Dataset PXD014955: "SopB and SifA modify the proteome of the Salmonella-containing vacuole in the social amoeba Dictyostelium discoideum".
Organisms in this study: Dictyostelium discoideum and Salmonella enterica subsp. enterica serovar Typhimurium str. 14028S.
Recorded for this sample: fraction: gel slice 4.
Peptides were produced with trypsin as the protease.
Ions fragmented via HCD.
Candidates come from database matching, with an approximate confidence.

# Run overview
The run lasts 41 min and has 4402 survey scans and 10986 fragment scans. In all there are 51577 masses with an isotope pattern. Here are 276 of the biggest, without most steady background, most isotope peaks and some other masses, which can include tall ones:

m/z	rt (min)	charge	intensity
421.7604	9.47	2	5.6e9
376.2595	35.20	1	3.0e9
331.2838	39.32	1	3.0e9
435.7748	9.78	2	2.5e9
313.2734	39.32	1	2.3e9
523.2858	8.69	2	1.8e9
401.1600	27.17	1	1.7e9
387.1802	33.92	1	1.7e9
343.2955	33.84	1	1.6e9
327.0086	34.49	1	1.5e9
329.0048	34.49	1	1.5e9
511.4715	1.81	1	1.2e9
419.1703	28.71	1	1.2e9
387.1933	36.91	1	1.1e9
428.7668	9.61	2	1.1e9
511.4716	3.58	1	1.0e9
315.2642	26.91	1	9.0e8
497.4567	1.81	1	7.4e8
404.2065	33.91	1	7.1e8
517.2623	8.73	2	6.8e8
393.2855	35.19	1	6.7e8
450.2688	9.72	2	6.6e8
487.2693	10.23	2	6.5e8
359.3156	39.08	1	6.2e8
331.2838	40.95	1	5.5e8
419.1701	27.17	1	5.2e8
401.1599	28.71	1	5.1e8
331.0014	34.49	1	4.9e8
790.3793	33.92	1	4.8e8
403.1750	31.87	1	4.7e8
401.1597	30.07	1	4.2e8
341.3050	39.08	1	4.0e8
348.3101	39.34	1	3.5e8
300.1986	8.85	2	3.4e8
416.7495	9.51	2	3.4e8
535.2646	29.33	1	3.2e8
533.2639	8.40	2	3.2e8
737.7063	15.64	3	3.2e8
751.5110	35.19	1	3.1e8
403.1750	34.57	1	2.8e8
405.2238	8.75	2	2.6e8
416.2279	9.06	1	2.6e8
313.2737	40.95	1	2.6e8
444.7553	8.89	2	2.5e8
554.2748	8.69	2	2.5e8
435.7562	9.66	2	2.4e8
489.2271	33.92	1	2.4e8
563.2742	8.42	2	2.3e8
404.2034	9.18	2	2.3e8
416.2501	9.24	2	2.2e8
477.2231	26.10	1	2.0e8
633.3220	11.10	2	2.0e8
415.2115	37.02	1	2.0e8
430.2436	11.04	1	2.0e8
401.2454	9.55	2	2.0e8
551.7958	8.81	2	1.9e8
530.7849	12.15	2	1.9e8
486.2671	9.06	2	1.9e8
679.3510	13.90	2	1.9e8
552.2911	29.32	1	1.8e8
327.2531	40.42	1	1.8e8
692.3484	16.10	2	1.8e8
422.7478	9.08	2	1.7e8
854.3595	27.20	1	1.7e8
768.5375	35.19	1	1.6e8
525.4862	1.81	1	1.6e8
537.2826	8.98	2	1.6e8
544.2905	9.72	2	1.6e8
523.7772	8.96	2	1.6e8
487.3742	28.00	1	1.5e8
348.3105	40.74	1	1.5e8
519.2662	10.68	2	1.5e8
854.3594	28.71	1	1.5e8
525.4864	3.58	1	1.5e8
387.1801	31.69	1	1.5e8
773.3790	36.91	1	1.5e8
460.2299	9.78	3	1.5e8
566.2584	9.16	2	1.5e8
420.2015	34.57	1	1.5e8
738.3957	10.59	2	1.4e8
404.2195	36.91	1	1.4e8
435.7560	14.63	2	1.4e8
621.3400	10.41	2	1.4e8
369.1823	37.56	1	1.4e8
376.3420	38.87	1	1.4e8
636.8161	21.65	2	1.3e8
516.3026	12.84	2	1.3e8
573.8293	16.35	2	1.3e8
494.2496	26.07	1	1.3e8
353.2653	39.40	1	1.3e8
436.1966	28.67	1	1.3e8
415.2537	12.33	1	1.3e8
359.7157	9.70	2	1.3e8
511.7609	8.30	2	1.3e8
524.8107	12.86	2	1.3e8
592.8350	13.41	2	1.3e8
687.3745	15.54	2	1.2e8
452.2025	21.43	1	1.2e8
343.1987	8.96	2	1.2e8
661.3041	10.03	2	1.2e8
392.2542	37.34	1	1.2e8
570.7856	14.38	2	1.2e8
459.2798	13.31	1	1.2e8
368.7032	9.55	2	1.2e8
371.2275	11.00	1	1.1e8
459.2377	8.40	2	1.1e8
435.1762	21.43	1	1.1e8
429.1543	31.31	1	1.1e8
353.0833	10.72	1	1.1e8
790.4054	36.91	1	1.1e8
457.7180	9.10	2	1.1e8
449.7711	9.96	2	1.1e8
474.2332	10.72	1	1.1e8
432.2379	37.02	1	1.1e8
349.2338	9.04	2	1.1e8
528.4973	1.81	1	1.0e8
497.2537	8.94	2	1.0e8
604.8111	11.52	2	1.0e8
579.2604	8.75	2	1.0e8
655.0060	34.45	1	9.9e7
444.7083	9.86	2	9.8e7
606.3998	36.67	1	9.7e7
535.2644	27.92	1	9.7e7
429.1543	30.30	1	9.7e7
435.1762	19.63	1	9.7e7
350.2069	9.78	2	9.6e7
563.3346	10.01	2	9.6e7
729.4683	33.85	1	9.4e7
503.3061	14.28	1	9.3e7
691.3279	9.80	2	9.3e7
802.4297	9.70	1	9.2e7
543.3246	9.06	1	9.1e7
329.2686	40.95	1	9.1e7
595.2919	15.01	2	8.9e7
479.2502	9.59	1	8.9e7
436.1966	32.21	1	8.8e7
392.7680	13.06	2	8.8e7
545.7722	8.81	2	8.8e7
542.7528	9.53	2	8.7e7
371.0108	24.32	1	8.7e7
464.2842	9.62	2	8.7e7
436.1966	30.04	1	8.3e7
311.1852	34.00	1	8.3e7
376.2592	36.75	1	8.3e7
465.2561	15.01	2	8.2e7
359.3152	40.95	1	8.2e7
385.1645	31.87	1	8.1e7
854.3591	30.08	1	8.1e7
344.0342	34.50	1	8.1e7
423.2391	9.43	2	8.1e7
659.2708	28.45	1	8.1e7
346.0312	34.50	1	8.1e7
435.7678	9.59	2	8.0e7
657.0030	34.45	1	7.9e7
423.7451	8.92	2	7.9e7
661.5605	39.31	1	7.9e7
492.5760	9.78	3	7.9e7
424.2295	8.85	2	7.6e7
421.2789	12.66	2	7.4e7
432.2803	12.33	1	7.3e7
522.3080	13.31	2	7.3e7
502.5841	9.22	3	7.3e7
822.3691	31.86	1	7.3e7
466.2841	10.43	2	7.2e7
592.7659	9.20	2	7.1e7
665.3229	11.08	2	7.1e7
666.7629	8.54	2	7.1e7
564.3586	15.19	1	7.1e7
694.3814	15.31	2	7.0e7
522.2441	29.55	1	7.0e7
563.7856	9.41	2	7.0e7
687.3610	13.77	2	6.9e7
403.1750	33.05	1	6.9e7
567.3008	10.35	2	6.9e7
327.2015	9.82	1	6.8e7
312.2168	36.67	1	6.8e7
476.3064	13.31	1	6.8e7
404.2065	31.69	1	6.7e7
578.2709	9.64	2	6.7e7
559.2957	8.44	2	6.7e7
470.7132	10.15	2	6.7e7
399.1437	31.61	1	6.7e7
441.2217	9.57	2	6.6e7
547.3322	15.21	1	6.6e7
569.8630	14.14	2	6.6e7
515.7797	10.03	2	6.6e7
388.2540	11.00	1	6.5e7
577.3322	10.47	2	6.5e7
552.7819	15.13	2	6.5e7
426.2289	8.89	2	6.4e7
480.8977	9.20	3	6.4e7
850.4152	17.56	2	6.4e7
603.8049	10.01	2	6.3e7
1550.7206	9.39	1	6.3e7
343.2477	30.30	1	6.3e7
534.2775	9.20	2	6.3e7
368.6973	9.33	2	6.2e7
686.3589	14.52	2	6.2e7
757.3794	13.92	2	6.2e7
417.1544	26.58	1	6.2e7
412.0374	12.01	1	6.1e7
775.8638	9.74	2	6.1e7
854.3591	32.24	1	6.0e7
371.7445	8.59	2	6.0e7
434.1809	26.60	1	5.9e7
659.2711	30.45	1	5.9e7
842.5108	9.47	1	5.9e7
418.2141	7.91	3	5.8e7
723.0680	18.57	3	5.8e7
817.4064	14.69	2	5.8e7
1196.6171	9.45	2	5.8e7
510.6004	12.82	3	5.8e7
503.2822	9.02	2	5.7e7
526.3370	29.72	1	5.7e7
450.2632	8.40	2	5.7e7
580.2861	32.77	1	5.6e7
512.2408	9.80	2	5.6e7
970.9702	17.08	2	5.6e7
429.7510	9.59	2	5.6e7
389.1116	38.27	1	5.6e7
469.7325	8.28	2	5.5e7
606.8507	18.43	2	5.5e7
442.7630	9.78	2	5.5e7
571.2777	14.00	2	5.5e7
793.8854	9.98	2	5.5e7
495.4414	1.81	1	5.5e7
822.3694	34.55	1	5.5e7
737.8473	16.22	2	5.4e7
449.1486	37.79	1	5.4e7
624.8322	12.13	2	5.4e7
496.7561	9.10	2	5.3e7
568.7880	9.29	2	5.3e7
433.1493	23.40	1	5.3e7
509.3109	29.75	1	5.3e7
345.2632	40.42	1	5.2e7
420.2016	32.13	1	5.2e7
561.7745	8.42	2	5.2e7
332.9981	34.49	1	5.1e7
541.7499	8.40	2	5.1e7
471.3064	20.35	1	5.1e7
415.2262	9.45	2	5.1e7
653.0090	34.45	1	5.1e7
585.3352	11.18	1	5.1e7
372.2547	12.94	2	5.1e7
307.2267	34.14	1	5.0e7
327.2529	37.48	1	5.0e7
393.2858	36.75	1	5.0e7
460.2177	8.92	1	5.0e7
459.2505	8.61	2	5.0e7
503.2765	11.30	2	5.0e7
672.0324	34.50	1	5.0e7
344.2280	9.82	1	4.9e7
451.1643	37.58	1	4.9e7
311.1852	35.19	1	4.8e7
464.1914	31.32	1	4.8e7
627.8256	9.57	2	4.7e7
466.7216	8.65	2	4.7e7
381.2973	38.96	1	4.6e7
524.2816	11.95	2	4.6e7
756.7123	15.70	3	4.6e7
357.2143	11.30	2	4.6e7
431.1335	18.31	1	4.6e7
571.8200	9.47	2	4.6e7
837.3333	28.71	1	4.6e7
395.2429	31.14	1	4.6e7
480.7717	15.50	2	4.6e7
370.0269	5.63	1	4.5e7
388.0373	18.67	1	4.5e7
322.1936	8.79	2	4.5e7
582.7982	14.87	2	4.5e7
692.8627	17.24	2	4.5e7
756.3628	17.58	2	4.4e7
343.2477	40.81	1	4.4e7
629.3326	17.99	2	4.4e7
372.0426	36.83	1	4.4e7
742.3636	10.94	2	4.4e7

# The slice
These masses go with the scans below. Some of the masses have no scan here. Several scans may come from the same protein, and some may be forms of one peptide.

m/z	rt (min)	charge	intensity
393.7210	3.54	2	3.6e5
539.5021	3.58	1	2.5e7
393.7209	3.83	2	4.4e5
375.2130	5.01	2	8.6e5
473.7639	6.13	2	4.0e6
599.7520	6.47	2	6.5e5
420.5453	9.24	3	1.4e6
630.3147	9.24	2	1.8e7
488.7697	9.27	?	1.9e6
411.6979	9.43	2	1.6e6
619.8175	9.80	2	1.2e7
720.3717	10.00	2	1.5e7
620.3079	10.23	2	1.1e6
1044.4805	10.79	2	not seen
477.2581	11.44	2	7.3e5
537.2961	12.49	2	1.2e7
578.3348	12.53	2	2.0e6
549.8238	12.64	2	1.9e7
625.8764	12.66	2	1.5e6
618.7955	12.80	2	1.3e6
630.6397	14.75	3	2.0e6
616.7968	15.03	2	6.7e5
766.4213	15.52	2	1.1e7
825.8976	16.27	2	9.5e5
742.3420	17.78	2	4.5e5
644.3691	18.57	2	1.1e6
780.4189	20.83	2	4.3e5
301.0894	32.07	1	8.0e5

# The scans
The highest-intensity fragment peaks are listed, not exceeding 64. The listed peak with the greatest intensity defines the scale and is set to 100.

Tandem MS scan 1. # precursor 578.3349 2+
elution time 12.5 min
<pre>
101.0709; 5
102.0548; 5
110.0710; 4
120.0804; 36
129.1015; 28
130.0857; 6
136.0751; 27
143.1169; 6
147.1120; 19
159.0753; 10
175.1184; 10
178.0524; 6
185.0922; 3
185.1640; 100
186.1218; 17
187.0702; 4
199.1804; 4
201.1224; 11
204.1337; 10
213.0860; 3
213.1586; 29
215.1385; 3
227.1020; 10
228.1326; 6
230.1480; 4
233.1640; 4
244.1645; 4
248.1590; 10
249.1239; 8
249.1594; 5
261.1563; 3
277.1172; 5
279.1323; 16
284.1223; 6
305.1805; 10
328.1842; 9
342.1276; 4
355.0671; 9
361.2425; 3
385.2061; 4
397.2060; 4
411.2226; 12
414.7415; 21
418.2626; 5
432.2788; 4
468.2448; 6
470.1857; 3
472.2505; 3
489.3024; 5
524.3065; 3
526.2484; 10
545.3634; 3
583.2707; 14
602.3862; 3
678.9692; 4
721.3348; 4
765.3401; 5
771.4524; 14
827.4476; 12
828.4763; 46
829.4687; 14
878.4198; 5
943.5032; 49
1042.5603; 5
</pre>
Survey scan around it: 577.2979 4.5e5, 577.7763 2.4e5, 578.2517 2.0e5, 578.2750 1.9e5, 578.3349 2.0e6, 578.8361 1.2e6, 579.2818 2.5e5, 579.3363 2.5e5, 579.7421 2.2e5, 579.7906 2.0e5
Suggested sequence: IVDPE[Carbamidomethyl]LAITK
Certainty: likely, 65%
Other contenders: -
Source protein: Vacuolin-A (vacA, O15706) (or a close relative), if the peptide is right
Explained peaks: a(2) (185.16) | y(8) (943.50) | y(7) (828.48) | b(2) (213.16) | y(1)-H2O (129.10) | y(7)²⁺ (414.74) | y(1) (147.11) | y(2) (248.16) | b(3) (328.18) | y(1)-NH3 (130.09) | internal PE[Carbamidomethyl] (284.12) | internal PE[Carbamidomethyl]LA (468.24) | y(4) (432.28) | y(2)-H2O (230.15) | internal PE[Carbamidomethyl]L (397.21) | y(8)²⁺ (472.25) | internal DP-CO (185.09) | y(5) (545.36) | internal IT (215.14) | internal DP (213.09) | y(3) (361.24)

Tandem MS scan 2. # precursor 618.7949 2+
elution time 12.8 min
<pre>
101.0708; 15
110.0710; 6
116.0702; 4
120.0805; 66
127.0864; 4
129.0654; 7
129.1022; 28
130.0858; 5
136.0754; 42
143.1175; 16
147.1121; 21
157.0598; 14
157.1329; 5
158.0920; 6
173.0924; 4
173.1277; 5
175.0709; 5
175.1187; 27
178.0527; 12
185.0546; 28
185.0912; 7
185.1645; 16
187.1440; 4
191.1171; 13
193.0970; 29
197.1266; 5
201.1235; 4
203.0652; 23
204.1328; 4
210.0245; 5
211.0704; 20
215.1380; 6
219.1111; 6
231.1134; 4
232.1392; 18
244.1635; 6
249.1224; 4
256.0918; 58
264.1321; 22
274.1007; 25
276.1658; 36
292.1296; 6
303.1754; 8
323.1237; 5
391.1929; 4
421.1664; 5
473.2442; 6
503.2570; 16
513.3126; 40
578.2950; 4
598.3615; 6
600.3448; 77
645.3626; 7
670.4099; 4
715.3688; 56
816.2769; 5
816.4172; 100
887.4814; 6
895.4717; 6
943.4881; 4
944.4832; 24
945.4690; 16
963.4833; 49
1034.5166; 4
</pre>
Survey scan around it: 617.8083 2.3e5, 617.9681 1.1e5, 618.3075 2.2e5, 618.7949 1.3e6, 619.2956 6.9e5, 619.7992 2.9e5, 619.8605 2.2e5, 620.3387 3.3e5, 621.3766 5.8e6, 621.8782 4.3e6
Suggested sequence: N[Deamidated]SAFTDSPALGR
Certainty: near certain, 98%
Other contenders: -
Source protein: Vacuolin-A (vacA, O15706)
Explained peaks: y(8) (816.42) | y(6) (600.34) | immonium F (120.08) | b(3)-H2O (256.09) | y(7) (715.37) | y(9) (963.48) | y(5) (513.31) | b(2)-H2O (185.05) | y(1) (175.12) | b(3) (274.10) | b(2) (203.07) | y(2) (232.14) | y(9)-H2O (945.47) | internal AF-CO (191.12) | internal SP (185.09) | internal AF (219.11) | y(1)-NH3 (158.09) | y(9)-H2O²⁺ (473.24) | a(2) (175.07) | b(4) (421.17) | y(10) (1034.52) | internal FT (249.12) | internal FT-H2O (231.11)

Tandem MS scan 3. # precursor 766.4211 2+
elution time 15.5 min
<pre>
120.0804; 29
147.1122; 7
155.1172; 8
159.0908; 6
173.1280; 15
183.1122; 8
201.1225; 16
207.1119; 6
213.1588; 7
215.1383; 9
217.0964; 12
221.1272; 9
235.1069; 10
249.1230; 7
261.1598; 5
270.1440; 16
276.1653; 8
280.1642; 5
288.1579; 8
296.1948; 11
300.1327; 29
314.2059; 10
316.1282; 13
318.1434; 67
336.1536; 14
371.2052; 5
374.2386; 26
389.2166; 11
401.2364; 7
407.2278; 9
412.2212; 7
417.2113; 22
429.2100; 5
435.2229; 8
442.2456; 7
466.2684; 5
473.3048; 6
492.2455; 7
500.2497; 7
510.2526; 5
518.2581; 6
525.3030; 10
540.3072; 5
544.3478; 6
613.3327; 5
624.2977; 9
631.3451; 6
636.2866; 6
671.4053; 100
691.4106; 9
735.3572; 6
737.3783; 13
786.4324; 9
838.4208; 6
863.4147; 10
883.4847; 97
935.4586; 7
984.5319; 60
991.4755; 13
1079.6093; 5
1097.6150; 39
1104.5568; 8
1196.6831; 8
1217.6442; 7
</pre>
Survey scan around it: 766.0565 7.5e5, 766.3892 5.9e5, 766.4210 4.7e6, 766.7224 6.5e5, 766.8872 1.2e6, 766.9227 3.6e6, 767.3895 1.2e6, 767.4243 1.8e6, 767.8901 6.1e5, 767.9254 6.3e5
Suggested sequence: FSTVLTPDPTVNIK
Certainty: near certain, 99%
Other contenders: -
Source protein: Vacuolin-A (vacA, O15706)
Explained peaks: y(6) (671.41) | y(8) (883.48) | b(3)-H2O (318.14) | y(9) (984.53) | y(10) (1097.62) | immonium F (120.08) | y(3) (374.24) | b(4)-H2O (417.21) | internal TV (201.12) | internal TV-CO (173.13) | b(3) (336.15) | b(2)-H2O (217.10) | internal TVL-H2O (296.19) | internal PTVNI (525.30) | b(2) (235.11) | internal TVL (314.21) | a(4) (407.23) | y(7) (786.43) | internal LT (215.14) | internal PDPTVN (624.30) | b(4) (435.22) | internal TV-H2O (183.11) | y(11) (1196.68) | y(1) (147.11) | y(8)²⁺ (442.25) | internal STVL (401.24) | internal VL (213.16) | y(4) (473.30) | a(2) (207.11) | b(6)-H2O (631.35) | y(10)-H2O (1079.61) | y(10)-H2O²⁺ (540.31) | internal PDPTV (510.25)

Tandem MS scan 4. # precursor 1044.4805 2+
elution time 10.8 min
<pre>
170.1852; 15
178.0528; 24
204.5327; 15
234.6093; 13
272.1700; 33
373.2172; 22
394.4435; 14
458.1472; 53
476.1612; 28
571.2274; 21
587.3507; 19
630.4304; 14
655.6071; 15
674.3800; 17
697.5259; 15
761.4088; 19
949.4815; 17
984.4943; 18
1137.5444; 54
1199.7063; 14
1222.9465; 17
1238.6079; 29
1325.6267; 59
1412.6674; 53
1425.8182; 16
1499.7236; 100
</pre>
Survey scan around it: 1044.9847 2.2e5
Suggested sequence: DDTGSISSSTSTSTSSLTTPR
Certainty: near certain, 99%
Other contenders: -
Source protein: Probable serine/threonine-protein kinase mkcF (mkcF, Q55CE0)
Explained peaks: y(15) (1499.72) | y(13) (1325.63) | b(5)-H2O (458.15) | y(14) (1412.67) | y(2) (272.17) | y(12) (1238.61) | b(5) (476.16) | y(3) (373.22) | b(6)-H2O (571.23) | y(5) (587.35) | y(7) (761.41) | y(6) (674.38) | y(9) (949.48)

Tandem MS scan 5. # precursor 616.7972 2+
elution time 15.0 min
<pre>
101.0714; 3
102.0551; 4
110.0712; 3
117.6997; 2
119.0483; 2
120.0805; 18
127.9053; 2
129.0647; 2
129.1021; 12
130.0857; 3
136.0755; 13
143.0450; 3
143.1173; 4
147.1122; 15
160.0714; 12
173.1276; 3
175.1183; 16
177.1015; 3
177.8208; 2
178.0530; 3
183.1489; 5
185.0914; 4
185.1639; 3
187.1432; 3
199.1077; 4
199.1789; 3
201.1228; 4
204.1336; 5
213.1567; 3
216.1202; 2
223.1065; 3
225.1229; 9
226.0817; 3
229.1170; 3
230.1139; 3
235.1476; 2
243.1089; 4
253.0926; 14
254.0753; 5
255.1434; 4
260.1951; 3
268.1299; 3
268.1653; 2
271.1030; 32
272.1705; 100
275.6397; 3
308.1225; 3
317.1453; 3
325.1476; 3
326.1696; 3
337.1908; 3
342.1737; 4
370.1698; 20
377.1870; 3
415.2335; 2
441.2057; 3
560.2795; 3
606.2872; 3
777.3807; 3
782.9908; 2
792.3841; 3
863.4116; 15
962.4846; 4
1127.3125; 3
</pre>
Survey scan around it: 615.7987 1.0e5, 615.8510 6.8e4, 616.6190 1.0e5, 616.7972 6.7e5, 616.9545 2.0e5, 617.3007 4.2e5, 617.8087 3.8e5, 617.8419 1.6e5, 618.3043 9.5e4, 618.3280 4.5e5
Suggested sequence: [Formyl]-NQVAELYDPR
Certainty: very likely, 90%
Other contenders: -
Source protein: Vacuolin-A (vacA, O15706)
Explained peaks: y(2) (272.17) | b(2) (271.10) | b(3) (370.17) | y(1) (175.12) | y(7) (863.41) | b(2)-H2O (253.09) | immonium Y (136.08) | b(2)-NH3 (254.08) | y(2)-NH3 (255.14) | a(2) (243.11) | immonium E (102.06) | a(3) (342.17) | y(8) (962.48) | immonium Q (101.07) | b(1) (143.05) | y(6) (792.38) | b(4) (441.21)

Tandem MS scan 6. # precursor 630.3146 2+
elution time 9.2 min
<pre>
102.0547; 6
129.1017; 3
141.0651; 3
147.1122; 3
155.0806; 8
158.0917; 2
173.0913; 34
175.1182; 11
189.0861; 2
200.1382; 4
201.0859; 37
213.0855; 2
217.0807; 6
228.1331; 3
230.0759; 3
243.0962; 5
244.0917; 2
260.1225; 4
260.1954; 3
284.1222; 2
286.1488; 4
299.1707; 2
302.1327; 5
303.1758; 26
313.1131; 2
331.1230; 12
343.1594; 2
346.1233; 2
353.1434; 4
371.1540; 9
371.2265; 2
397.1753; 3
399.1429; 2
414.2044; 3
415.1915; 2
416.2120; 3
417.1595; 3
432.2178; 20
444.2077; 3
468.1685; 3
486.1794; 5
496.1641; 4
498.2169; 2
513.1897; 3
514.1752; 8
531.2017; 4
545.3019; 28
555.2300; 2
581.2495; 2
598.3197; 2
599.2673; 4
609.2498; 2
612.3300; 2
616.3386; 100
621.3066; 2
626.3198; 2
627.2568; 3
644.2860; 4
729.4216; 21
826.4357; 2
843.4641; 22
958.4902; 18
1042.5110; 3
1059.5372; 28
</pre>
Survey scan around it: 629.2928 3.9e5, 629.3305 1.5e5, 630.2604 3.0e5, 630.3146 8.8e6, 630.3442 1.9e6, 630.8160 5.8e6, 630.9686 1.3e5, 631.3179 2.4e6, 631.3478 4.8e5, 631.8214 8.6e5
Suggested sequence: AETDNIALEQR
Certainty: near certain, 99%
Other contenders: -
Source protein: Vacuolin-A (vacA, O15706)
Explained peaks: y(5) (616.34) | b(2) (201.09) | a(2) (173.09) | y(9) (1059.54) | y(4) (545.30) | y(2) (303.18) | y(7) (843.46) | y(6) (729.42) | y(3) (432.22) | y(8) (958.49) | internal TDN (331.12) | y(1) (175.12) | b(5)-NH3 (514.18) | internal TD (217.08) | immonium E (102.05) | b(3) (302.13) | b(6) (644.29) | b(5) (531.20) | y(2)-NH3 (286.15) | internal NI-CO (200.14) | internal NI (228.13) | internal TDNI (444.21) | b(6)-NH3 (627.26) | internal DN (230.08) | y(3)-H2O (414.20) | y(9)-NH3 (1042.51) | b(4) (417.16) | b(5)-H2O (513.19) | b(3)-H2O (284.12) | internal TDN-H2O (313.11) | internal DNI (343.16) | internal TD-CO (189.09) | internal NIA (299.17) | y(3)-NH3 (415.19) | y(7)-NH3 (826.44) | internal ETD (346.12) | y(1)-NH3 (158.09) | parent-H2O²⁺ (621.31)

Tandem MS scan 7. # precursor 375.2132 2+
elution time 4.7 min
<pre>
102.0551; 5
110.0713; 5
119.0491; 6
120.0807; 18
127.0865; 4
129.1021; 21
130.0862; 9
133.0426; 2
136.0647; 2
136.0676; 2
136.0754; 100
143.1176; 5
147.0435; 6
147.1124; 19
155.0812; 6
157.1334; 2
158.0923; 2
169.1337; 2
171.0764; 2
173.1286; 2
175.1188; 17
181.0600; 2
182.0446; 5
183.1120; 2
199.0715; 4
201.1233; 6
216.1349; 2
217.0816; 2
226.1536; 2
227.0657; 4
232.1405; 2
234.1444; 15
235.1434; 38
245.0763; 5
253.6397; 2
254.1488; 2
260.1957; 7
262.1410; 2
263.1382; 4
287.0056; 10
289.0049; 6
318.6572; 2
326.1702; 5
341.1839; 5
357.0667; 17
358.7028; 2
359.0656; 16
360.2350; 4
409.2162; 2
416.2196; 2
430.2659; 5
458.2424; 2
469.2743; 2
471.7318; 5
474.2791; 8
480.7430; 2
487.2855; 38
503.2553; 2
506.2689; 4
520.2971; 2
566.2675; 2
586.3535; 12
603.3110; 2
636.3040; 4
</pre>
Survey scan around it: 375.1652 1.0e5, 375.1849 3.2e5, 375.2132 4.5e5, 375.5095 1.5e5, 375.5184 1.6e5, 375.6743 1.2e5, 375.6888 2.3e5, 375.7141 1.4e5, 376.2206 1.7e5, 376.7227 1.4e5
Suggested sequence: YVGPVSK
Certainty: likely, 75%
Other contenders: -
Source protein: Vacuolin-A (vacA, O15706), if the peptide is right
Explained peaks: immonium Y (136.08) | a(2) (235.14) | y(5) (487.29) | y(1)-H2O (129.10) | y(1) (147.11) | y(2) (234.14) | y(6) (586.35) | y(1)-NH3 (130.09) | internal GP (155.08) | y(4) (430.27) | internal GPVS (341.18) | b(2) (263.14) | internal GP-CO (127.09) | y(2)-H2O (216.13) | y(5)-H2O (469.27) | internal VGP (254.15) | b(6) (603.31)

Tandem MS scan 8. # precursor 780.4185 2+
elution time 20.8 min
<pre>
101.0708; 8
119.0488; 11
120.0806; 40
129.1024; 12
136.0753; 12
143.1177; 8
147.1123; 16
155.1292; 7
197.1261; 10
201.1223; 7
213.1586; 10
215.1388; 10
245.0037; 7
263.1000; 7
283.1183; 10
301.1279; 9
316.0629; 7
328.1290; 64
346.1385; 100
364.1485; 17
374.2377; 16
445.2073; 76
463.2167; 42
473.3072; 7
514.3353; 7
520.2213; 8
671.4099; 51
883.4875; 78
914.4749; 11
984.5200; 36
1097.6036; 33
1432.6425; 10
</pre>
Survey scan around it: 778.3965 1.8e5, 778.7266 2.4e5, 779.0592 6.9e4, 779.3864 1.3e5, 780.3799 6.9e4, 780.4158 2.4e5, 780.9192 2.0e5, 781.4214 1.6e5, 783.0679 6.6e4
Relative to scan 3, this peptide measures about 27.99 Da heavier. Shared peaks include scan 3's y(1), y(3), y(4), y(6), y(8), y(9) and y(10). Shifted by that mass: that scan's b(2) to 263.10, b(3) to 364.15, b(4) to 463.22.
Suggested sequence: [Formyl]-FSTVLTPDPTVNIK
Certainty: likely, 80%
Other contenders: FS[Formyl]TVLTPDPTVNIK (long shot, 5%)
Source protein: Vacuolin-A (vacA, O15706)
Explained peaks for the first candidate: b(3)-H2O (346.14) | y(8) (883.49) | b(4)-H2O (445.21) | y(6) (671.41) | b(4) (463.22) | immonium F (120.08) | y(9) (984.52) | y(10) (1097.60) | b(3) (364.15) | y(3) (374.24) | y(1) (147.11) | y(1)-H2O (129.10) | internal LT (215.14) | internal VL (213.16) | internal LT-H2O (197.13) | b(2) (263.10) | y(4) (473.31) | internal TV (201.12)

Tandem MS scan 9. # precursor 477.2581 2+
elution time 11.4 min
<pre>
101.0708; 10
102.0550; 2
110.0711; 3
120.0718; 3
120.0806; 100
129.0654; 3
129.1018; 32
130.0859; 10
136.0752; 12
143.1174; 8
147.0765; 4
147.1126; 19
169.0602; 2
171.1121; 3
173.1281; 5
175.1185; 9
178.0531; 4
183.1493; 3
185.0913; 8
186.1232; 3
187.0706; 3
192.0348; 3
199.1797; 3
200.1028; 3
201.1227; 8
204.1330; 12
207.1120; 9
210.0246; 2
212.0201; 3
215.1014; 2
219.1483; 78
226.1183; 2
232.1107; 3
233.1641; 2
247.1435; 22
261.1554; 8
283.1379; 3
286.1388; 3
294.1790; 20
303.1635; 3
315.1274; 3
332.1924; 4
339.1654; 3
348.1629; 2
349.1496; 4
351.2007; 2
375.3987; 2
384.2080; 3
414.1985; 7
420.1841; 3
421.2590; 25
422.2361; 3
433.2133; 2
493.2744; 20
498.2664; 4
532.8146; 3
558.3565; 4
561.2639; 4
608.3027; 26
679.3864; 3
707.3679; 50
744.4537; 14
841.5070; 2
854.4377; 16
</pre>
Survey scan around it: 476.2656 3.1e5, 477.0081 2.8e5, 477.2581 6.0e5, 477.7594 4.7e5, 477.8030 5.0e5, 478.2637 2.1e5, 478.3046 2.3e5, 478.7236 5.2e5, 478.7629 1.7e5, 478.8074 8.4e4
Suggested sequence: VFVDAQFK
Certainty: near certain, 99%
Other contenders: -
Source protein: Vacuolin-A (vacA, O15706) (or a close relative)
Explained peaks: immonium F (120.08) | a(2) (219.15) | y(6) (707.37) | y(1)-H2O (129.10) | y(5) (608.30) | b(2) (247.14) | y(4) (493.27) | y(2) (294.18) | y(1) (147.11) | y(7) (854.44) | immonium Q (101.07) | y(1)-NH3 (130.09) | internal VDAQ (414.20) | internal DAQ (315.13) | internal AQ (200.10) | internal VDA (286.14) | y(3) (422.24) | internal DA (187.07) | internal VD (215.10)

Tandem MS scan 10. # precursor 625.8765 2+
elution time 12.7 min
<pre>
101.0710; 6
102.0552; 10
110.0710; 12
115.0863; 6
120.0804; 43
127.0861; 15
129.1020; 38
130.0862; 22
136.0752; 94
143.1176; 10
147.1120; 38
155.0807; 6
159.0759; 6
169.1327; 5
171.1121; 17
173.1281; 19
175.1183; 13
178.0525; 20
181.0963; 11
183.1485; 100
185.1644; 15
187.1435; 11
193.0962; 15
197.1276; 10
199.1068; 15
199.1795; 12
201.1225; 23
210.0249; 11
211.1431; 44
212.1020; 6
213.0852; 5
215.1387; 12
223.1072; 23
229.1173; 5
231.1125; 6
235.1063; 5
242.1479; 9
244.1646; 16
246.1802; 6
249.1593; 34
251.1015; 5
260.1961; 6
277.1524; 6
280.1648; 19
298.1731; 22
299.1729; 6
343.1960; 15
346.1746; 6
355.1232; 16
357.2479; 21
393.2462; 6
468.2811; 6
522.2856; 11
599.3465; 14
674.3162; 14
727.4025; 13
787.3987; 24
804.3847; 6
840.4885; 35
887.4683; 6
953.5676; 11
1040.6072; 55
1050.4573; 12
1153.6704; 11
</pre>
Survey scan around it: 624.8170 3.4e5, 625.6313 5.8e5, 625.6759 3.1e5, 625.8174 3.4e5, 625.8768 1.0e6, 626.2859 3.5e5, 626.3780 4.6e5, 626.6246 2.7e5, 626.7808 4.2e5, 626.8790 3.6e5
Suggested sequence: PLSIIQNQPIK
Certainty: near certain, 99%
Other contenders: -
Source protein: Probable serine/threonine-protein kinase mkcF (mkcF, Q55CE0)
Explained peaks: a(2) (183.15) | y(9) (1040.61) | b(2) (211.14) | y(1) (147.11) | y(1)-H2O (129.10) | y(7) (840.49) | y(1)-NH3 (130.09) | b(3) (298.17) | y(3) (357.25) | b(3)-H2O (280.16) | y(5) (599.35) | y(6) (727.40) | y(10) (1153.67) | y(8) (953.57) | y(2) (260.20) | immonium Q (101.07) | b(4)-H2O (393.25) | y(4)-NH3 (468.28)

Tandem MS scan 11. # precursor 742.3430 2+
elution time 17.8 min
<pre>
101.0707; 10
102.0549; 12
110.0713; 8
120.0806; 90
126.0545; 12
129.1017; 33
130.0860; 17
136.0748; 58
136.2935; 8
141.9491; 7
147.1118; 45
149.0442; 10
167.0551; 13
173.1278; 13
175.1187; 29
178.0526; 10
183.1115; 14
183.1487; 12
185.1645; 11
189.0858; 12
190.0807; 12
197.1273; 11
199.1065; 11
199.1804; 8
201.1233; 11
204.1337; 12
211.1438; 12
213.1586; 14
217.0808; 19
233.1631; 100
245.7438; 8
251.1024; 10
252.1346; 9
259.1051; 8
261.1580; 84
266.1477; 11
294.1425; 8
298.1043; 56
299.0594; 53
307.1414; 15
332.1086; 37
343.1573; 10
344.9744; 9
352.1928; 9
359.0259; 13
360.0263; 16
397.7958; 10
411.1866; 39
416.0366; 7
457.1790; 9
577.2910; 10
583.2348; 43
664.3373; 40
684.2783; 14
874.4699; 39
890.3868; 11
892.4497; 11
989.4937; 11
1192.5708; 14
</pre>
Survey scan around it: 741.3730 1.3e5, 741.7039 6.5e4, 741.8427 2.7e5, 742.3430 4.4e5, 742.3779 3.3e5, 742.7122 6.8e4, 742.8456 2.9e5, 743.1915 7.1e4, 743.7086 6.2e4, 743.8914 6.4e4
Suggested sequence: SEDYDPLPFIC[Carbamidomethyl]K
Certainty: very likely, 90%
Other contenders: -
Source protein: Protein psiH (psiH, Q94494)
Explained peaks: immonium F (120.08) | immonium Y (136.07) | y(1) (147.11) | y(5) (664.34) | y(7) (874.47) | b(3) (332.11) | y(1)-H2O (129.10) | b(2) (217.08) | y(1)-NH3 (130.09) | y(2) (307.14) | a(2) (189.09) | immonium E (102.05) | y(8) (989.49)

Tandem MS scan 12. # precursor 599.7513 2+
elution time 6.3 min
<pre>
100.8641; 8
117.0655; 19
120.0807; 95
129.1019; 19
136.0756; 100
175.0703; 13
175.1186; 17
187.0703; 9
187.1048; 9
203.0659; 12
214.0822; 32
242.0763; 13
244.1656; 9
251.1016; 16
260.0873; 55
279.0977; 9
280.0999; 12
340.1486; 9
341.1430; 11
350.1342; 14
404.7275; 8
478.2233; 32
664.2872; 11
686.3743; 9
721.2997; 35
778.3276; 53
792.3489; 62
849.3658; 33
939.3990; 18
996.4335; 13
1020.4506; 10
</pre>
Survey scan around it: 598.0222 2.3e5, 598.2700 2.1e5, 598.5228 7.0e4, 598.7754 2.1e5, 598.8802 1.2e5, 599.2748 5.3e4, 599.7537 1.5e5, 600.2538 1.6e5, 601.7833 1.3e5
Suggested sequence: SDFANE[Carbamidomethyl]SSER
Certainty: likely, 70%
Other contenders: -
Source protein: Vacuolin-A (vacA, O15706), if the peptide is right
Explained peaks: immonium F (120.08) | y(6) (778.33) | y(7) (849.37) | y(4) (478.22) | y(1) (175.12) | b(3) (350.13) | a(2) (175.07) | y(8) (996.43) | b(2) (203.07) | y(5) (664.29)

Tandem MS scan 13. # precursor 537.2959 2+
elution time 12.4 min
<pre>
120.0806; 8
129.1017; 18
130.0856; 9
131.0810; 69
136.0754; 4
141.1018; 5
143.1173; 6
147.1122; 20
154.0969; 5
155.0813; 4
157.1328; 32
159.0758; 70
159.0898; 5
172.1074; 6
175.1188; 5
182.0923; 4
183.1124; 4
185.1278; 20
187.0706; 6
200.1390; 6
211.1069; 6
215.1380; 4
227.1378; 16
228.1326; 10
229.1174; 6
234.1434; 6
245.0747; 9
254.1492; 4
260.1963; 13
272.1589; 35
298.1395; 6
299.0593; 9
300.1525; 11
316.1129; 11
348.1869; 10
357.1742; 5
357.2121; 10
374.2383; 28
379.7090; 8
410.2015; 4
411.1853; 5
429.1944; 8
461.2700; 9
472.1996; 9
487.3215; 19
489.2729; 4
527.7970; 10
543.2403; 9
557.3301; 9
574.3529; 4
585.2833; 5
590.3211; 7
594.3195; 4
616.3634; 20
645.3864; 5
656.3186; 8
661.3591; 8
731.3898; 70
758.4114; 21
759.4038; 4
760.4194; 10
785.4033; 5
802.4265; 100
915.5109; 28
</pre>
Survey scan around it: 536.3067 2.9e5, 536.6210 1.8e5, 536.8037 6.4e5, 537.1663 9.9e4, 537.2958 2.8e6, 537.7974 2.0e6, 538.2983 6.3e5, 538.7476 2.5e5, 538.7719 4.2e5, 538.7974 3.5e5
Suggested sequence: SALADEINLK
Certainty: near certain, 99%
Other contenders: -
Source protein: Vacuolin-A (vacA, O15706)
Explained peaks: y(7) (802.43) | y(6) (731.39) | b(2) (159.08) | a(2) (131.08) | b(3) (272.16) | internal AL-CO (157.13) | y(8) (915.51) | y(3) (374.24) | y(1) (147.11) | y(5) (616.36) | internal AL (185.13) | y(4) (487.32) | y(1)-H2O (129.10) | y(2) (260.20) | internal LAD (300.15) | internal ADE (316.11) | y(3)-NH3 (357.21) | internal IN (228.13) | internal DEIN (472.20) | y(1)-NH3 (130.09) | internal DE (245.07) | internal LADE (429.19) | internal AD (187.07) | internal IN-CO (200.14) | y(7)-NH3 (785.40) | internal EIN (357.17) | b(3)-H2O (254.15)

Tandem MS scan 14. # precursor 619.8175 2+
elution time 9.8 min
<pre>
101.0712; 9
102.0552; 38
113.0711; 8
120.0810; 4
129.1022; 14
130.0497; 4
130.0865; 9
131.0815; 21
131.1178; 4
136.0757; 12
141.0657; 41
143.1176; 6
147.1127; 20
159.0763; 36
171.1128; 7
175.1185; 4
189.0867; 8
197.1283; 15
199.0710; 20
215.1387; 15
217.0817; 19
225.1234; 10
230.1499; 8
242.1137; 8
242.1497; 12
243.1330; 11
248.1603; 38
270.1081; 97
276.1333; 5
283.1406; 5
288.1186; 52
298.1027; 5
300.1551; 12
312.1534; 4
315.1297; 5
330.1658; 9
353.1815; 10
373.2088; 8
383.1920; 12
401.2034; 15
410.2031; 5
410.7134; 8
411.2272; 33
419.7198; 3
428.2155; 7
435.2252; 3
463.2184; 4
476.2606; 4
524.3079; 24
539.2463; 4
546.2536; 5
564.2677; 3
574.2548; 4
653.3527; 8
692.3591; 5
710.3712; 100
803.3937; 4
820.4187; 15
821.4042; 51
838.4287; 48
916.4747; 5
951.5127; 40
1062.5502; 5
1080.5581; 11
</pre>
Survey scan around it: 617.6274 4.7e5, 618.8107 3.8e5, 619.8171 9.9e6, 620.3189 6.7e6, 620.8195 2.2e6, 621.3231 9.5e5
Suggested sequence: ASELQGELYTK
Certainty: near certain, 99%
Other contenders: -
Source protein: Vacuolin-A (vacA, O15706)
Explained peaks: y(6) (710.37) | b(3)-H2O (270.11) | b(3) (288.12) | y(7)-NH3 (821.40) | y(7) (838.43) | b(2)-H2O (141.07) | y(8) (951.51) | y(2) (248.16) | immonium E (102.06) | b(2) (159.08) | y(3) (411.23) | y(4) (524.31) | a(2) (131.08) | internal SE-H2O (199.07) | y(1) (147.11) | internal SE (217.08) | y(7)-H2O (820.42) | b(4) (401.20) | internal EL-CO (215.14) | y(1)-H2O (129.10) | b(4)-H2O (383.19) | internal GEL (300.16) | immonium Y (136.08) | internal LQ (242.15) | internal EL (243.13) | y(9) (1080.56) | internal EL-H2O (225.12) | internal SEL (330.17) | immonium Q (101.07) | y(1)-NH3 (130.09) | internal SE-CO (189.09) | y(2)-H2O (230.15) | a(4) (373.21) | y(7)-H2O²⁺ (410.71) | y(5) (653.35) | internal ELQG (428.22) | internal QGE (315.13) | y(6)-H2O (692.36) | y(9)-H2O (1062.55) | internal SEL-H2O (312.15) | internal GELY (463.22) | y(8)²⁺ (476.26) | y(7)²⁺ (419.72)

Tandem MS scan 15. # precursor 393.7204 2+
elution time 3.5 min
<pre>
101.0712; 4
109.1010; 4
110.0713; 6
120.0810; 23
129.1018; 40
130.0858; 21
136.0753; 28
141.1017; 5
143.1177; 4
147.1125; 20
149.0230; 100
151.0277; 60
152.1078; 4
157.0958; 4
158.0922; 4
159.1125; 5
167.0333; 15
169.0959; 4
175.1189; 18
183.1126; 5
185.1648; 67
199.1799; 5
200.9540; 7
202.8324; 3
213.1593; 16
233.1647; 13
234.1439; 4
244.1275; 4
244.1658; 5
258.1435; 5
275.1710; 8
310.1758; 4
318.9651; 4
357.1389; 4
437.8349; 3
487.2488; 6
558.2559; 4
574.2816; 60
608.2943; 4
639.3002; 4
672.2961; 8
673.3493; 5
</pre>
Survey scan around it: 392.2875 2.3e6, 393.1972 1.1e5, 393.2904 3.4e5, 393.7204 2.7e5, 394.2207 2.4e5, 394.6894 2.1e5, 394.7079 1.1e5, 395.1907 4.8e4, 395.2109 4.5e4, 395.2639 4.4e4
Suggested sequence: LVSPDGAK
Certainty: near certain, 98%
Other contenders: -
Source protein: Vacuolin-A (vacA, O15706)
Explained peaks: a(2) (185.16) | y(6) (574.28) | y(1)-H2O (129.10) | y(1)-NH3 (130.09) | y(1) (147.11) | b(2) (213.16) | y(3) (275.17) | y(5) (487.25) | y(7) (673.35) | y(3)-NH3 (258.14) | y(5)²⁺ (244.13) | internal SPDG (357.14)

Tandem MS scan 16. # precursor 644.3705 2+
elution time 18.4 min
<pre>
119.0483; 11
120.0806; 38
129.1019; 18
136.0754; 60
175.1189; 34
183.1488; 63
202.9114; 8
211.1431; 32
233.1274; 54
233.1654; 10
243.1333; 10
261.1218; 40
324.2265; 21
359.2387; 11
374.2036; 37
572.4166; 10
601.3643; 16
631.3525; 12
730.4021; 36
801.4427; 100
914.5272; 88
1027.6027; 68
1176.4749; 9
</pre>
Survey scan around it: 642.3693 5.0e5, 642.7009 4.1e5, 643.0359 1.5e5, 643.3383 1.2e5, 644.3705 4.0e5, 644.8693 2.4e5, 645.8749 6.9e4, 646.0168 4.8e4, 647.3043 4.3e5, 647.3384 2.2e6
Suggested sequence: YPILAEIELAR
Certainty: near certain, 99%
Other contenders: -
Source protein: Vacuolin-A (vacA, O15706)
Explained peaks: y(7) (801.44) | y(8) (914.53) | y(9) (1027.60) | internal PI-CO (183.15) | immonium Y (136.08) | a(2) (233.13) | b(2) (261.12) | b(3) (374.20) | y(6) (730.40) | y(1) (175.12) | internal PI (211.14) | internal PIL (324.23) | y(5) (601.36) | y(3) (359.24) | internal EI (243.13)

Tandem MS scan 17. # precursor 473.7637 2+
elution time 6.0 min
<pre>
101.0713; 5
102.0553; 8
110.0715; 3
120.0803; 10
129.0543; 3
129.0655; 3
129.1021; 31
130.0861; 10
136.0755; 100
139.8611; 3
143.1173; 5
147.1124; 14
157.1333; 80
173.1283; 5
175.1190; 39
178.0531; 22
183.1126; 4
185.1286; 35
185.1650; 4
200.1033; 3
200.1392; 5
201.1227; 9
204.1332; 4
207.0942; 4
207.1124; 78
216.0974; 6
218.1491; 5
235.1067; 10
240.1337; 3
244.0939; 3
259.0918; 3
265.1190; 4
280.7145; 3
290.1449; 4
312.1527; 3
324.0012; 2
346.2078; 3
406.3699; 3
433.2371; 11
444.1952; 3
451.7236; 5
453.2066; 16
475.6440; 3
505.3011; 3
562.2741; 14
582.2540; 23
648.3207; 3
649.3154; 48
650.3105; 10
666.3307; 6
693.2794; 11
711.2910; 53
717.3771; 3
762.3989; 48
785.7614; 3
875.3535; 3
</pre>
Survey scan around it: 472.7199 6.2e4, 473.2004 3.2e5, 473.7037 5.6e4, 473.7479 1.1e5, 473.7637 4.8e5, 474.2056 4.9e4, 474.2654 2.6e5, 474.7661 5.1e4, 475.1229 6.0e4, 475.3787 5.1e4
Suggested sequence: AIISESQAK
Certainty: near certain, 99%
Other contenders: -
Source protein: Vacuolin-A (vacA, O15706)
Explained peaks: a(2) (157.13) | y(6) (649.32) | y(7) (762.40) | b(2) (185.13) | y(1)-H2O (129.10) | y(5) (562.27) | y(1) (147.11) | y(4) (433.24) | y(1)-NH3 (130.09) | y(2)-NH3 (201.12) | immonium E (102.06) | y(2)-H2O (200.14) | immonium Q (101.07) | y(2) (218.15) | y(3) (346.21)

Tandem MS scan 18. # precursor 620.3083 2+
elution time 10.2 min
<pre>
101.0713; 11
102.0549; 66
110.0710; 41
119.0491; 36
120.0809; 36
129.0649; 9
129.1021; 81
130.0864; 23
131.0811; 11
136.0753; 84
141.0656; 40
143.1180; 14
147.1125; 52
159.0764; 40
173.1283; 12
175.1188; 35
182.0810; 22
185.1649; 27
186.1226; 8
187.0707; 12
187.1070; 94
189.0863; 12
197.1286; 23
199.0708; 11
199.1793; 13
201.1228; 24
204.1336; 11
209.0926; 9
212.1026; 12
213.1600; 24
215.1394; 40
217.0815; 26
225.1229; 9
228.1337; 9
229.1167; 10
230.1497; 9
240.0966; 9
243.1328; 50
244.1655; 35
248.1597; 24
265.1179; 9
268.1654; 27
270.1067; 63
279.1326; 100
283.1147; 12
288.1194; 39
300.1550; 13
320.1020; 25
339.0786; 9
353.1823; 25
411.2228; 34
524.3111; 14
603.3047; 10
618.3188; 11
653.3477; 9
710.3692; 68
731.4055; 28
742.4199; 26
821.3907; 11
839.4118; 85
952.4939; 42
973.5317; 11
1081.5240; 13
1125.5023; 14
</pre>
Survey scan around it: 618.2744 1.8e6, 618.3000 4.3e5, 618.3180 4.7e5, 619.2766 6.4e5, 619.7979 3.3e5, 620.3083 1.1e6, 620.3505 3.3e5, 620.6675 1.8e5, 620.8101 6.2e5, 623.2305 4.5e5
Against scan 14, this peptide measures about 0.98 Da heavier. Shared peaks include scan 14's b(2), b(3), y(1), y(2), y(3), y(4), y(5) and y(6). Moved by the same mass: that scan's y(7) to 839.41, y(8) to 952.49.
Suggested sequence: ASELQ[Deamidated]GELYTK
Certainty: near certain, 99%
Other contenders: -
Source protein: Vacuolin-A (vacA, O15706)
Explained peaks: y(7) (839.41) | immonium Y (136.08) | y(1)-H2O (129.10) | y(6) (710.37) | immonium E (102.05) | b(3)-H2O (270.11) | y(1) (147.11) | y(8) (952.49) | b(2)-H2O (141.07) | b(2) (159.08) | b(3) (288.12) | y(3) (411.22) | y(2) (248.16) | y(1)-NH3 (130.09) | y(4) (524.31) | internal LQ[Deamidated]G (300.16) | a(2) (131.08) | y(2)-H2O (230.15) | y(5) (653.35)

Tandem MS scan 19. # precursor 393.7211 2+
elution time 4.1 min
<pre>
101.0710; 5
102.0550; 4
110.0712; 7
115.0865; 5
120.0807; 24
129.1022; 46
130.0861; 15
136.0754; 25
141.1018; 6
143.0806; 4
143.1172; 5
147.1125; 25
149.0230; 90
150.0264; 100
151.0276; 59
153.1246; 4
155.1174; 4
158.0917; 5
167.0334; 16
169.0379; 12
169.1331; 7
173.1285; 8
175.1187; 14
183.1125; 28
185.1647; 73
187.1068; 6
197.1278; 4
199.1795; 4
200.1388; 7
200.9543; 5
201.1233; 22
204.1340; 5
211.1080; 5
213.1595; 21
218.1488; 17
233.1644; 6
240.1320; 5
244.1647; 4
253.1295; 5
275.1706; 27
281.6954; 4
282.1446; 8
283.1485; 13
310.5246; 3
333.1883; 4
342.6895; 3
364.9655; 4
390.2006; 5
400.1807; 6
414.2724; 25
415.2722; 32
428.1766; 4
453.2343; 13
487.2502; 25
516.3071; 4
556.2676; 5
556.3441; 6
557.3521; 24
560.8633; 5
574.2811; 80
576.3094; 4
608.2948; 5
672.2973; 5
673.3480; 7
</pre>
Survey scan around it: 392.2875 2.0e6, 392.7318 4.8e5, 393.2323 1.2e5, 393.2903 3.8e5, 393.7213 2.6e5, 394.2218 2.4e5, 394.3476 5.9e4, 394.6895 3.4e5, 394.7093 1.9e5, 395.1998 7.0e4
Same precursor as scan 15. Recurring here: scan 15's b(2), y(1), y(3), y(5), y(6) and y(7).
Suggested sequence: LVSPDGAK
Certainty: near certain, 99%
Other contenders: -
Source protein: Vacuolin-A (vacA, O15706)
Explained peaks: y(6) (574.28) | a(2) (185.16) | y(1)-H2O (129.10) | y(3) (275.17) | y(1) (147.11) | y(5) (487.25) | y(2)-NH3 (201.12) | b(2) (213.16) | y(2) (218.15) | y(1)-NH3 (130.09) | y(7) (673.35) | y(2)-H2O (200.14) | y(6)-H2O (556.27) | y(4) (390.20)

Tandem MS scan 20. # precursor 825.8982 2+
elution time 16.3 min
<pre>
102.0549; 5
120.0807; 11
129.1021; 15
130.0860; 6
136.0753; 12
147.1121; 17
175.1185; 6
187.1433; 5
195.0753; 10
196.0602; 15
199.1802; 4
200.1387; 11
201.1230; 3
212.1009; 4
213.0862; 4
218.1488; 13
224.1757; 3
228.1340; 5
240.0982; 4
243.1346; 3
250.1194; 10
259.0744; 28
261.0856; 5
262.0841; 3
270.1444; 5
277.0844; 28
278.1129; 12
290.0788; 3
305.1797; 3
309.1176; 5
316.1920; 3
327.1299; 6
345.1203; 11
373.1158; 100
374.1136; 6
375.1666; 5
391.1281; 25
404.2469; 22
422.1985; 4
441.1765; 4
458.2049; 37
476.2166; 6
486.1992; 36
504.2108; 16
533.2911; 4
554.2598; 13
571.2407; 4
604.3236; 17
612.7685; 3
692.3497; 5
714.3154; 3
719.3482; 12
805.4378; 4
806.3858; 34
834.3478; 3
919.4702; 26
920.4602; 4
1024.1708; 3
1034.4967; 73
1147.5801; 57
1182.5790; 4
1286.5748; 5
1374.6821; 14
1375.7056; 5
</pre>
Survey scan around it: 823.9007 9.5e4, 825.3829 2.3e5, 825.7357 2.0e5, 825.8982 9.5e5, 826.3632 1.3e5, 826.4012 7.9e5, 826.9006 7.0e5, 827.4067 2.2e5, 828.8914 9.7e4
Suggested sequence: EM[Oxidation]NLLDLSDAESVAK
Certainty: near certain, 99%
Other contenders: -
Source protein: Probable serine/threonine-protein kinase mkcF (mkcF, Q55CE0)
Explained peaks: b(3)-H2O (373.12) | y(10) (1034.50) | y(11) (1147.58) | b(4)-H2O (486.20) | y(8) (806.39) | b(2) (277.08) | b(2)-H2O (259.07) | y(9) (919.47) | b(3) (391.13) | y(4) (404.25) | y(1) (147.11) | y(6) (604.32) | b(4) (504.21) | y(1)-H2O (129.10) | y(2) (218.15) | y(7) (719.35) | y(2)-H2O (200.14) | y(1)-NH3 (130.09) | a(4) (476.22) | b(3)-CH4SO (327.13) | internal NL (228.13) | internal M[Oxidation]NL (375.17) | a(1) (102.05) | y(5) (533.29) | b(2)-CH4SO (213.09) | y(2)-NH3 (201.12) | internal M[Oxidation]N (262.08) | b(6)-H2O (714.32)

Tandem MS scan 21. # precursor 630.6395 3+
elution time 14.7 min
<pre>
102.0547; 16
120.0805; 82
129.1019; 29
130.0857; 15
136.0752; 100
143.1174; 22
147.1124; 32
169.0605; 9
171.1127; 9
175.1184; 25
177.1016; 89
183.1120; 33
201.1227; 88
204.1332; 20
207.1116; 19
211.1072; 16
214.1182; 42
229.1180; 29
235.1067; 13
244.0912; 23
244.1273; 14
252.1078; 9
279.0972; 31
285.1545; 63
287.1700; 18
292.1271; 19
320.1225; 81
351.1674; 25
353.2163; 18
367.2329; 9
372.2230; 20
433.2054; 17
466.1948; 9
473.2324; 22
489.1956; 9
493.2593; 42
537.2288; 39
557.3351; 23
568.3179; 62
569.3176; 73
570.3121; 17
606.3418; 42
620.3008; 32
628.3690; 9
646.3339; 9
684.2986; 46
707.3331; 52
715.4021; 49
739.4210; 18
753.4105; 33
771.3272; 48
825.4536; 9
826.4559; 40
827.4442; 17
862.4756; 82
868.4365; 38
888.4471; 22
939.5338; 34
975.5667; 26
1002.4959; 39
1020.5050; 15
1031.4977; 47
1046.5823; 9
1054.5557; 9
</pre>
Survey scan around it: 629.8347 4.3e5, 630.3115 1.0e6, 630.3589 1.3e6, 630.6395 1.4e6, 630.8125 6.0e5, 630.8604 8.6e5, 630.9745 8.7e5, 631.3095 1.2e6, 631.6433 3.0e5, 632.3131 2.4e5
Suggested sequence: EGIINHIENVSFADM[Oxidation]GK
Certainty: near certain, 99%
Other contenders: -
Source protein: Vacuolin-A (vacA, O15706) (or a close relative)
Explained peaks: immonium F (120.08) | y(7)-CH4SO (707.33) | y(7) (771.33) | y(6) (684.30) | y(5) (537.23) | b(9)-H2O (1002.50) | y(1) (147.11) | y(6)-CH4SO (620.30) | y(1)-H2O (129.10) | y(3) (351.17) | b(8)-H2O (888.45) | y(5)-CH4SO (473.23) | y(2) (204.13) | y(3)-CH4SO (287.17) | a(1) (102.05) | b(9) (1020.51) | y(1)-NH3 (130.09) | y(4) (466.19) | b(2)-H2O (169.06)
Likely also present: EVYDFLSTSAK (2+), giving b(2) (229.12) | y(5) (493.26) | y(6) (606.34) | y(7) (753.41) | y(8) (868.44) | y(9) (1031.50)

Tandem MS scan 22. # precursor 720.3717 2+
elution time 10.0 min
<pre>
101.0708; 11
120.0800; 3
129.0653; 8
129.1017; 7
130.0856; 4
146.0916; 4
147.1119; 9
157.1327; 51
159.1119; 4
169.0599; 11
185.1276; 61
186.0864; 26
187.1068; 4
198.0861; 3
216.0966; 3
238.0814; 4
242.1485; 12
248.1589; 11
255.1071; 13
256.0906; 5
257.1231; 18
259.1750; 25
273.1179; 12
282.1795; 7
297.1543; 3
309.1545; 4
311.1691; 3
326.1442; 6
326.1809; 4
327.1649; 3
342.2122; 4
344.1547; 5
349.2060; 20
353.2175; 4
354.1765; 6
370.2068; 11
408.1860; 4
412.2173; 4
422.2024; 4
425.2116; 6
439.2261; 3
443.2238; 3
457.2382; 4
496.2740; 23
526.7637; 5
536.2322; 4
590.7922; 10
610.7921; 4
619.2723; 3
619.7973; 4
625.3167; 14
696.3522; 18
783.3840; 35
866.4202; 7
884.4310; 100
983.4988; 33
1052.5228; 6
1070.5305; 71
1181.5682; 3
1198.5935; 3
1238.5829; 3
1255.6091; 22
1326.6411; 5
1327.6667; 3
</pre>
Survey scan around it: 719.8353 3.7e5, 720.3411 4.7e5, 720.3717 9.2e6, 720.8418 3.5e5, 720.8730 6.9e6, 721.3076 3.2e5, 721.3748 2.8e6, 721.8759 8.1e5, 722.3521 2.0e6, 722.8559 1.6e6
Suggested sequence: LAGQSVTSAEFTTK
Certainty: near certain, 99%
Other contenders: -
Source protein: Vacuolin-A (vacA, O15706) (or a close relative)
Explained peaks: y(8) (884.43) | y(10) (1070.53) | b(2) (185.13) | a(2) (157.13) | y(7) (783.38) | y(9) (983.50) | internal GQ (186.09) | y(4) (496.27) | y(12) (1255.61) | y(3) (349.21) | y(6) (696.35) | internal AGQ (257.12) | y(5) (625.32) | internal GQS-H2O (255.11) | b(3) (242.15) | internal GQS (273.12) | immonium Q (101.07) | y(2) (248.16) | b(4) (370.21) | y(11)-H2O²⁺ (590.79) | y(1) (147.11) | internal AG (129.07) | y(8)-H2O (866.42) | y(1)-H2O (129.10) | y(10)-H2O (1052.52) | y(13) (1326.64) | internal AGQS (344.15) | y(10)-H2O²⁺ (526.76) | a(4) (342.21) | internal SV-CO (159.11) | y(12)-NH3²⁺ (619.80) | b(5) (457.24) | internal SV (187.11) | y(1)-NH3 (130.09) | y(12)-NH3 (1238.58) | b(5)-H2O (439.23) | y(11)-NH3 (1181.57) | internal QS-H2O (198.09) | internal QS (216.10) | y(11) (1198.59) | immonium F (120.08)

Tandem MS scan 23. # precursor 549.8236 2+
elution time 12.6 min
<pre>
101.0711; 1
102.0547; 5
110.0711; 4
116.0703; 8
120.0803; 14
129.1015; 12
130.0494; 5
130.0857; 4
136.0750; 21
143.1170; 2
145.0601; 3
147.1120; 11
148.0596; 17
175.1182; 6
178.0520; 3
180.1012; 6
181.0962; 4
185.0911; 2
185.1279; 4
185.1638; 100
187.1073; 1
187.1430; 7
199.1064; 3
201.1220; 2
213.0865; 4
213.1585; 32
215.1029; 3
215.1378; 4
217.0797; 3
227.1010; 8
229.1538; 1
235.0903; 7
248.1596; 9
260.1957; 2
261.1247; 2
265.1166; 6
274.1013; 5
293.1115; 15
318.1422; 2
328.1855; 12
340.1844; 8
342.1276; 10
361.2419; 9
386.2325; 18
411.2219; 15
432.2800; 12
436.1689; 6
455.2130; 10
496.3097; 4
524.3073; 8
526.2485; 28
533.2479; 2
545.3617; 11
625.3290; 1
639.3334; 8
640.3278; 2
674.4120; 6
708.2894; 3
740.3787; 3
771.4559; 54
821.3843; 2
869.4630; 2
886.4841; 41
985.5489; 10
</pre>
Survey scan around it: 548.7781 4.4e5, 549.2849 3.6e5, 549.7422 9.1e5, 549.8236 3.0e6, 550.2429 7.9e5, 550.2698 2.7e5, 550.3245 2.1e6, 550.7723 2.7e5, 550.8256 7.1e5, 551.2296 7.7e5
Suggested sequence: IVDPELAITK
Certainty: likely, 75%
Other contenders: IVDPEIALTK (long shot, 25%)
Source protein: Vacuolin-A (vacA, O15706) (or a close relative)
Explained peaks for the first candidate: a(2) (185.16) | y(7) (771.46) | y(8) (886.48) | b(2) (213.16) | y(7)²⁺ (386.23) | internal PELA (411.22) | y(1)-H2O (129.10) | b(3) (328.19) | y(4) (432.28) | y(5) (545.36) | y(1) (147.11) | internal DPE (342.13) | internal DPEL (455.21) | y(9) (985.55) | y(3) (361.24) | y(2) (248.16) | internal PEL (340.18) | internal PELAI (524.31) | internal PE (227.10) | internal IT-CO (187.14) | y(6) (674.41) | immonium E (102.05) | internal IT (215.14) | internal DP (213.09) | internal LA (185.13) | y(1)-NH3 (130.09) | internal PE-CO (199.11) | internal VD (215.10) | internal DP-CO (185.09) | y(8)-NH3 (869.46) | internal VD-CO (187.11)

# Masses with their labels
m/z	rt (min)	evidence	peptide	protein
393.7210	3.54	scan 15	LVSPDGAK	vacA
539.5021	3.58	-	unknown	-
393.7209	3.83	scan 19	LVSPDGAK	vacA
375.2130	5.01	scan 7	YVGPVSK (uncertain)	vacA, if the peptide is right
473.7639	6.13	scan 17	AIISESQAK	vacA
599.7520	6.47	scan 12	SDFANE[Carbamidomethyl]SSER (uncertain)	vacA, if the peptide is right
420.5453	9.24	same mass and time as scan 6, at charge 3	AETDNIALEQR	vacA
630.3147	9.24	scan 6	AETDNIALEQR	vacA
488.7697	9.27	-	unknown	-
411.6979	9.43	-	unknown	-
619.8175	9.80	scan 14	ASELQGELYTK	vacA
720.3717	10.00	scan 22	LAGQSVTSAEFTTK	vacA (or a close relative)
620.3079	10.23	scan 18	ASELQ[Deamidated]GELYTK	vacA
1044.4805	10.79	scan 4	DDTGSISSSTSTSTSSLTTPR	mkcF
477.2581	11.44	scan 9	VFVDAQFK	vacA (or a close relative)
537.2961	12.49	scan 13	SALADEINLK	vacA
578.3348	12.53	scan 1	IVDPE[Carbamidomethyl]LAITK (uncertain)	vacA (or a close relative), if the peptide is right
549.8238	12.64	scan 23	IVDPELAITK (I or L uncertain)	vacA (or a close relative)
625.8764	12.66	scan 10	PLSIIQNQPIK	mkcF
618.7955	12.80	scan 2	N[Deamidated]SAFTDSPALGR	vacA
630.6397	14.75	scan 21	EGIINHIENVSFADM[Oxidation]GK	vacA (or a close relative)
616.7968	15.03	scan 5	[Formyl]-NQVAELYDPR	vacA
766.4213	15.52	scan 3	FSTVLTPDPTVNIK	vacA
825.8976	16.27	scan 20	EM[Oxidation]NLLDLSDAESVAK	mkcF
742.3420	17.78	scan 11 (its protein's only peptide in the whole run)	SEDYDPLPFIC[Carbamidomethyl]K	psiH (rests on one peptide)
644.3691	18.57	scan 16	YPILAEIELAR	vacA
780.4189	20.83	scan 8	[Formyl]-FSTVLTPDPTVNIK (site uncertain)	vacA
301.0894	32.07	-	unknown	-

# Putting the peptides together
- Scans 2, 3, 5, 6, 8, 9, 13, 14, 15, 16, 17, 18, 19, 21, 22 and 23: 13 peptides of Vacuolin-A (vacA, O15706). These scans cover residues 77-88, 104-113, 117-130, 232-247, 333-342, 362-371, 375-391, 459-472, 491-501, 504-512 and 533-554 of its 598 residues. 4 of the peptides could also come from a close relative. Scans 1, 7 and 12 may belong here too.
- Scans 4, 10 and 20: 3 peptides of Probable serine/threonine-protein kinase mkcF (mkcF, Q55CE0). These scans cover residues 59-69, 76-96 and 313-327 of its 677 residues.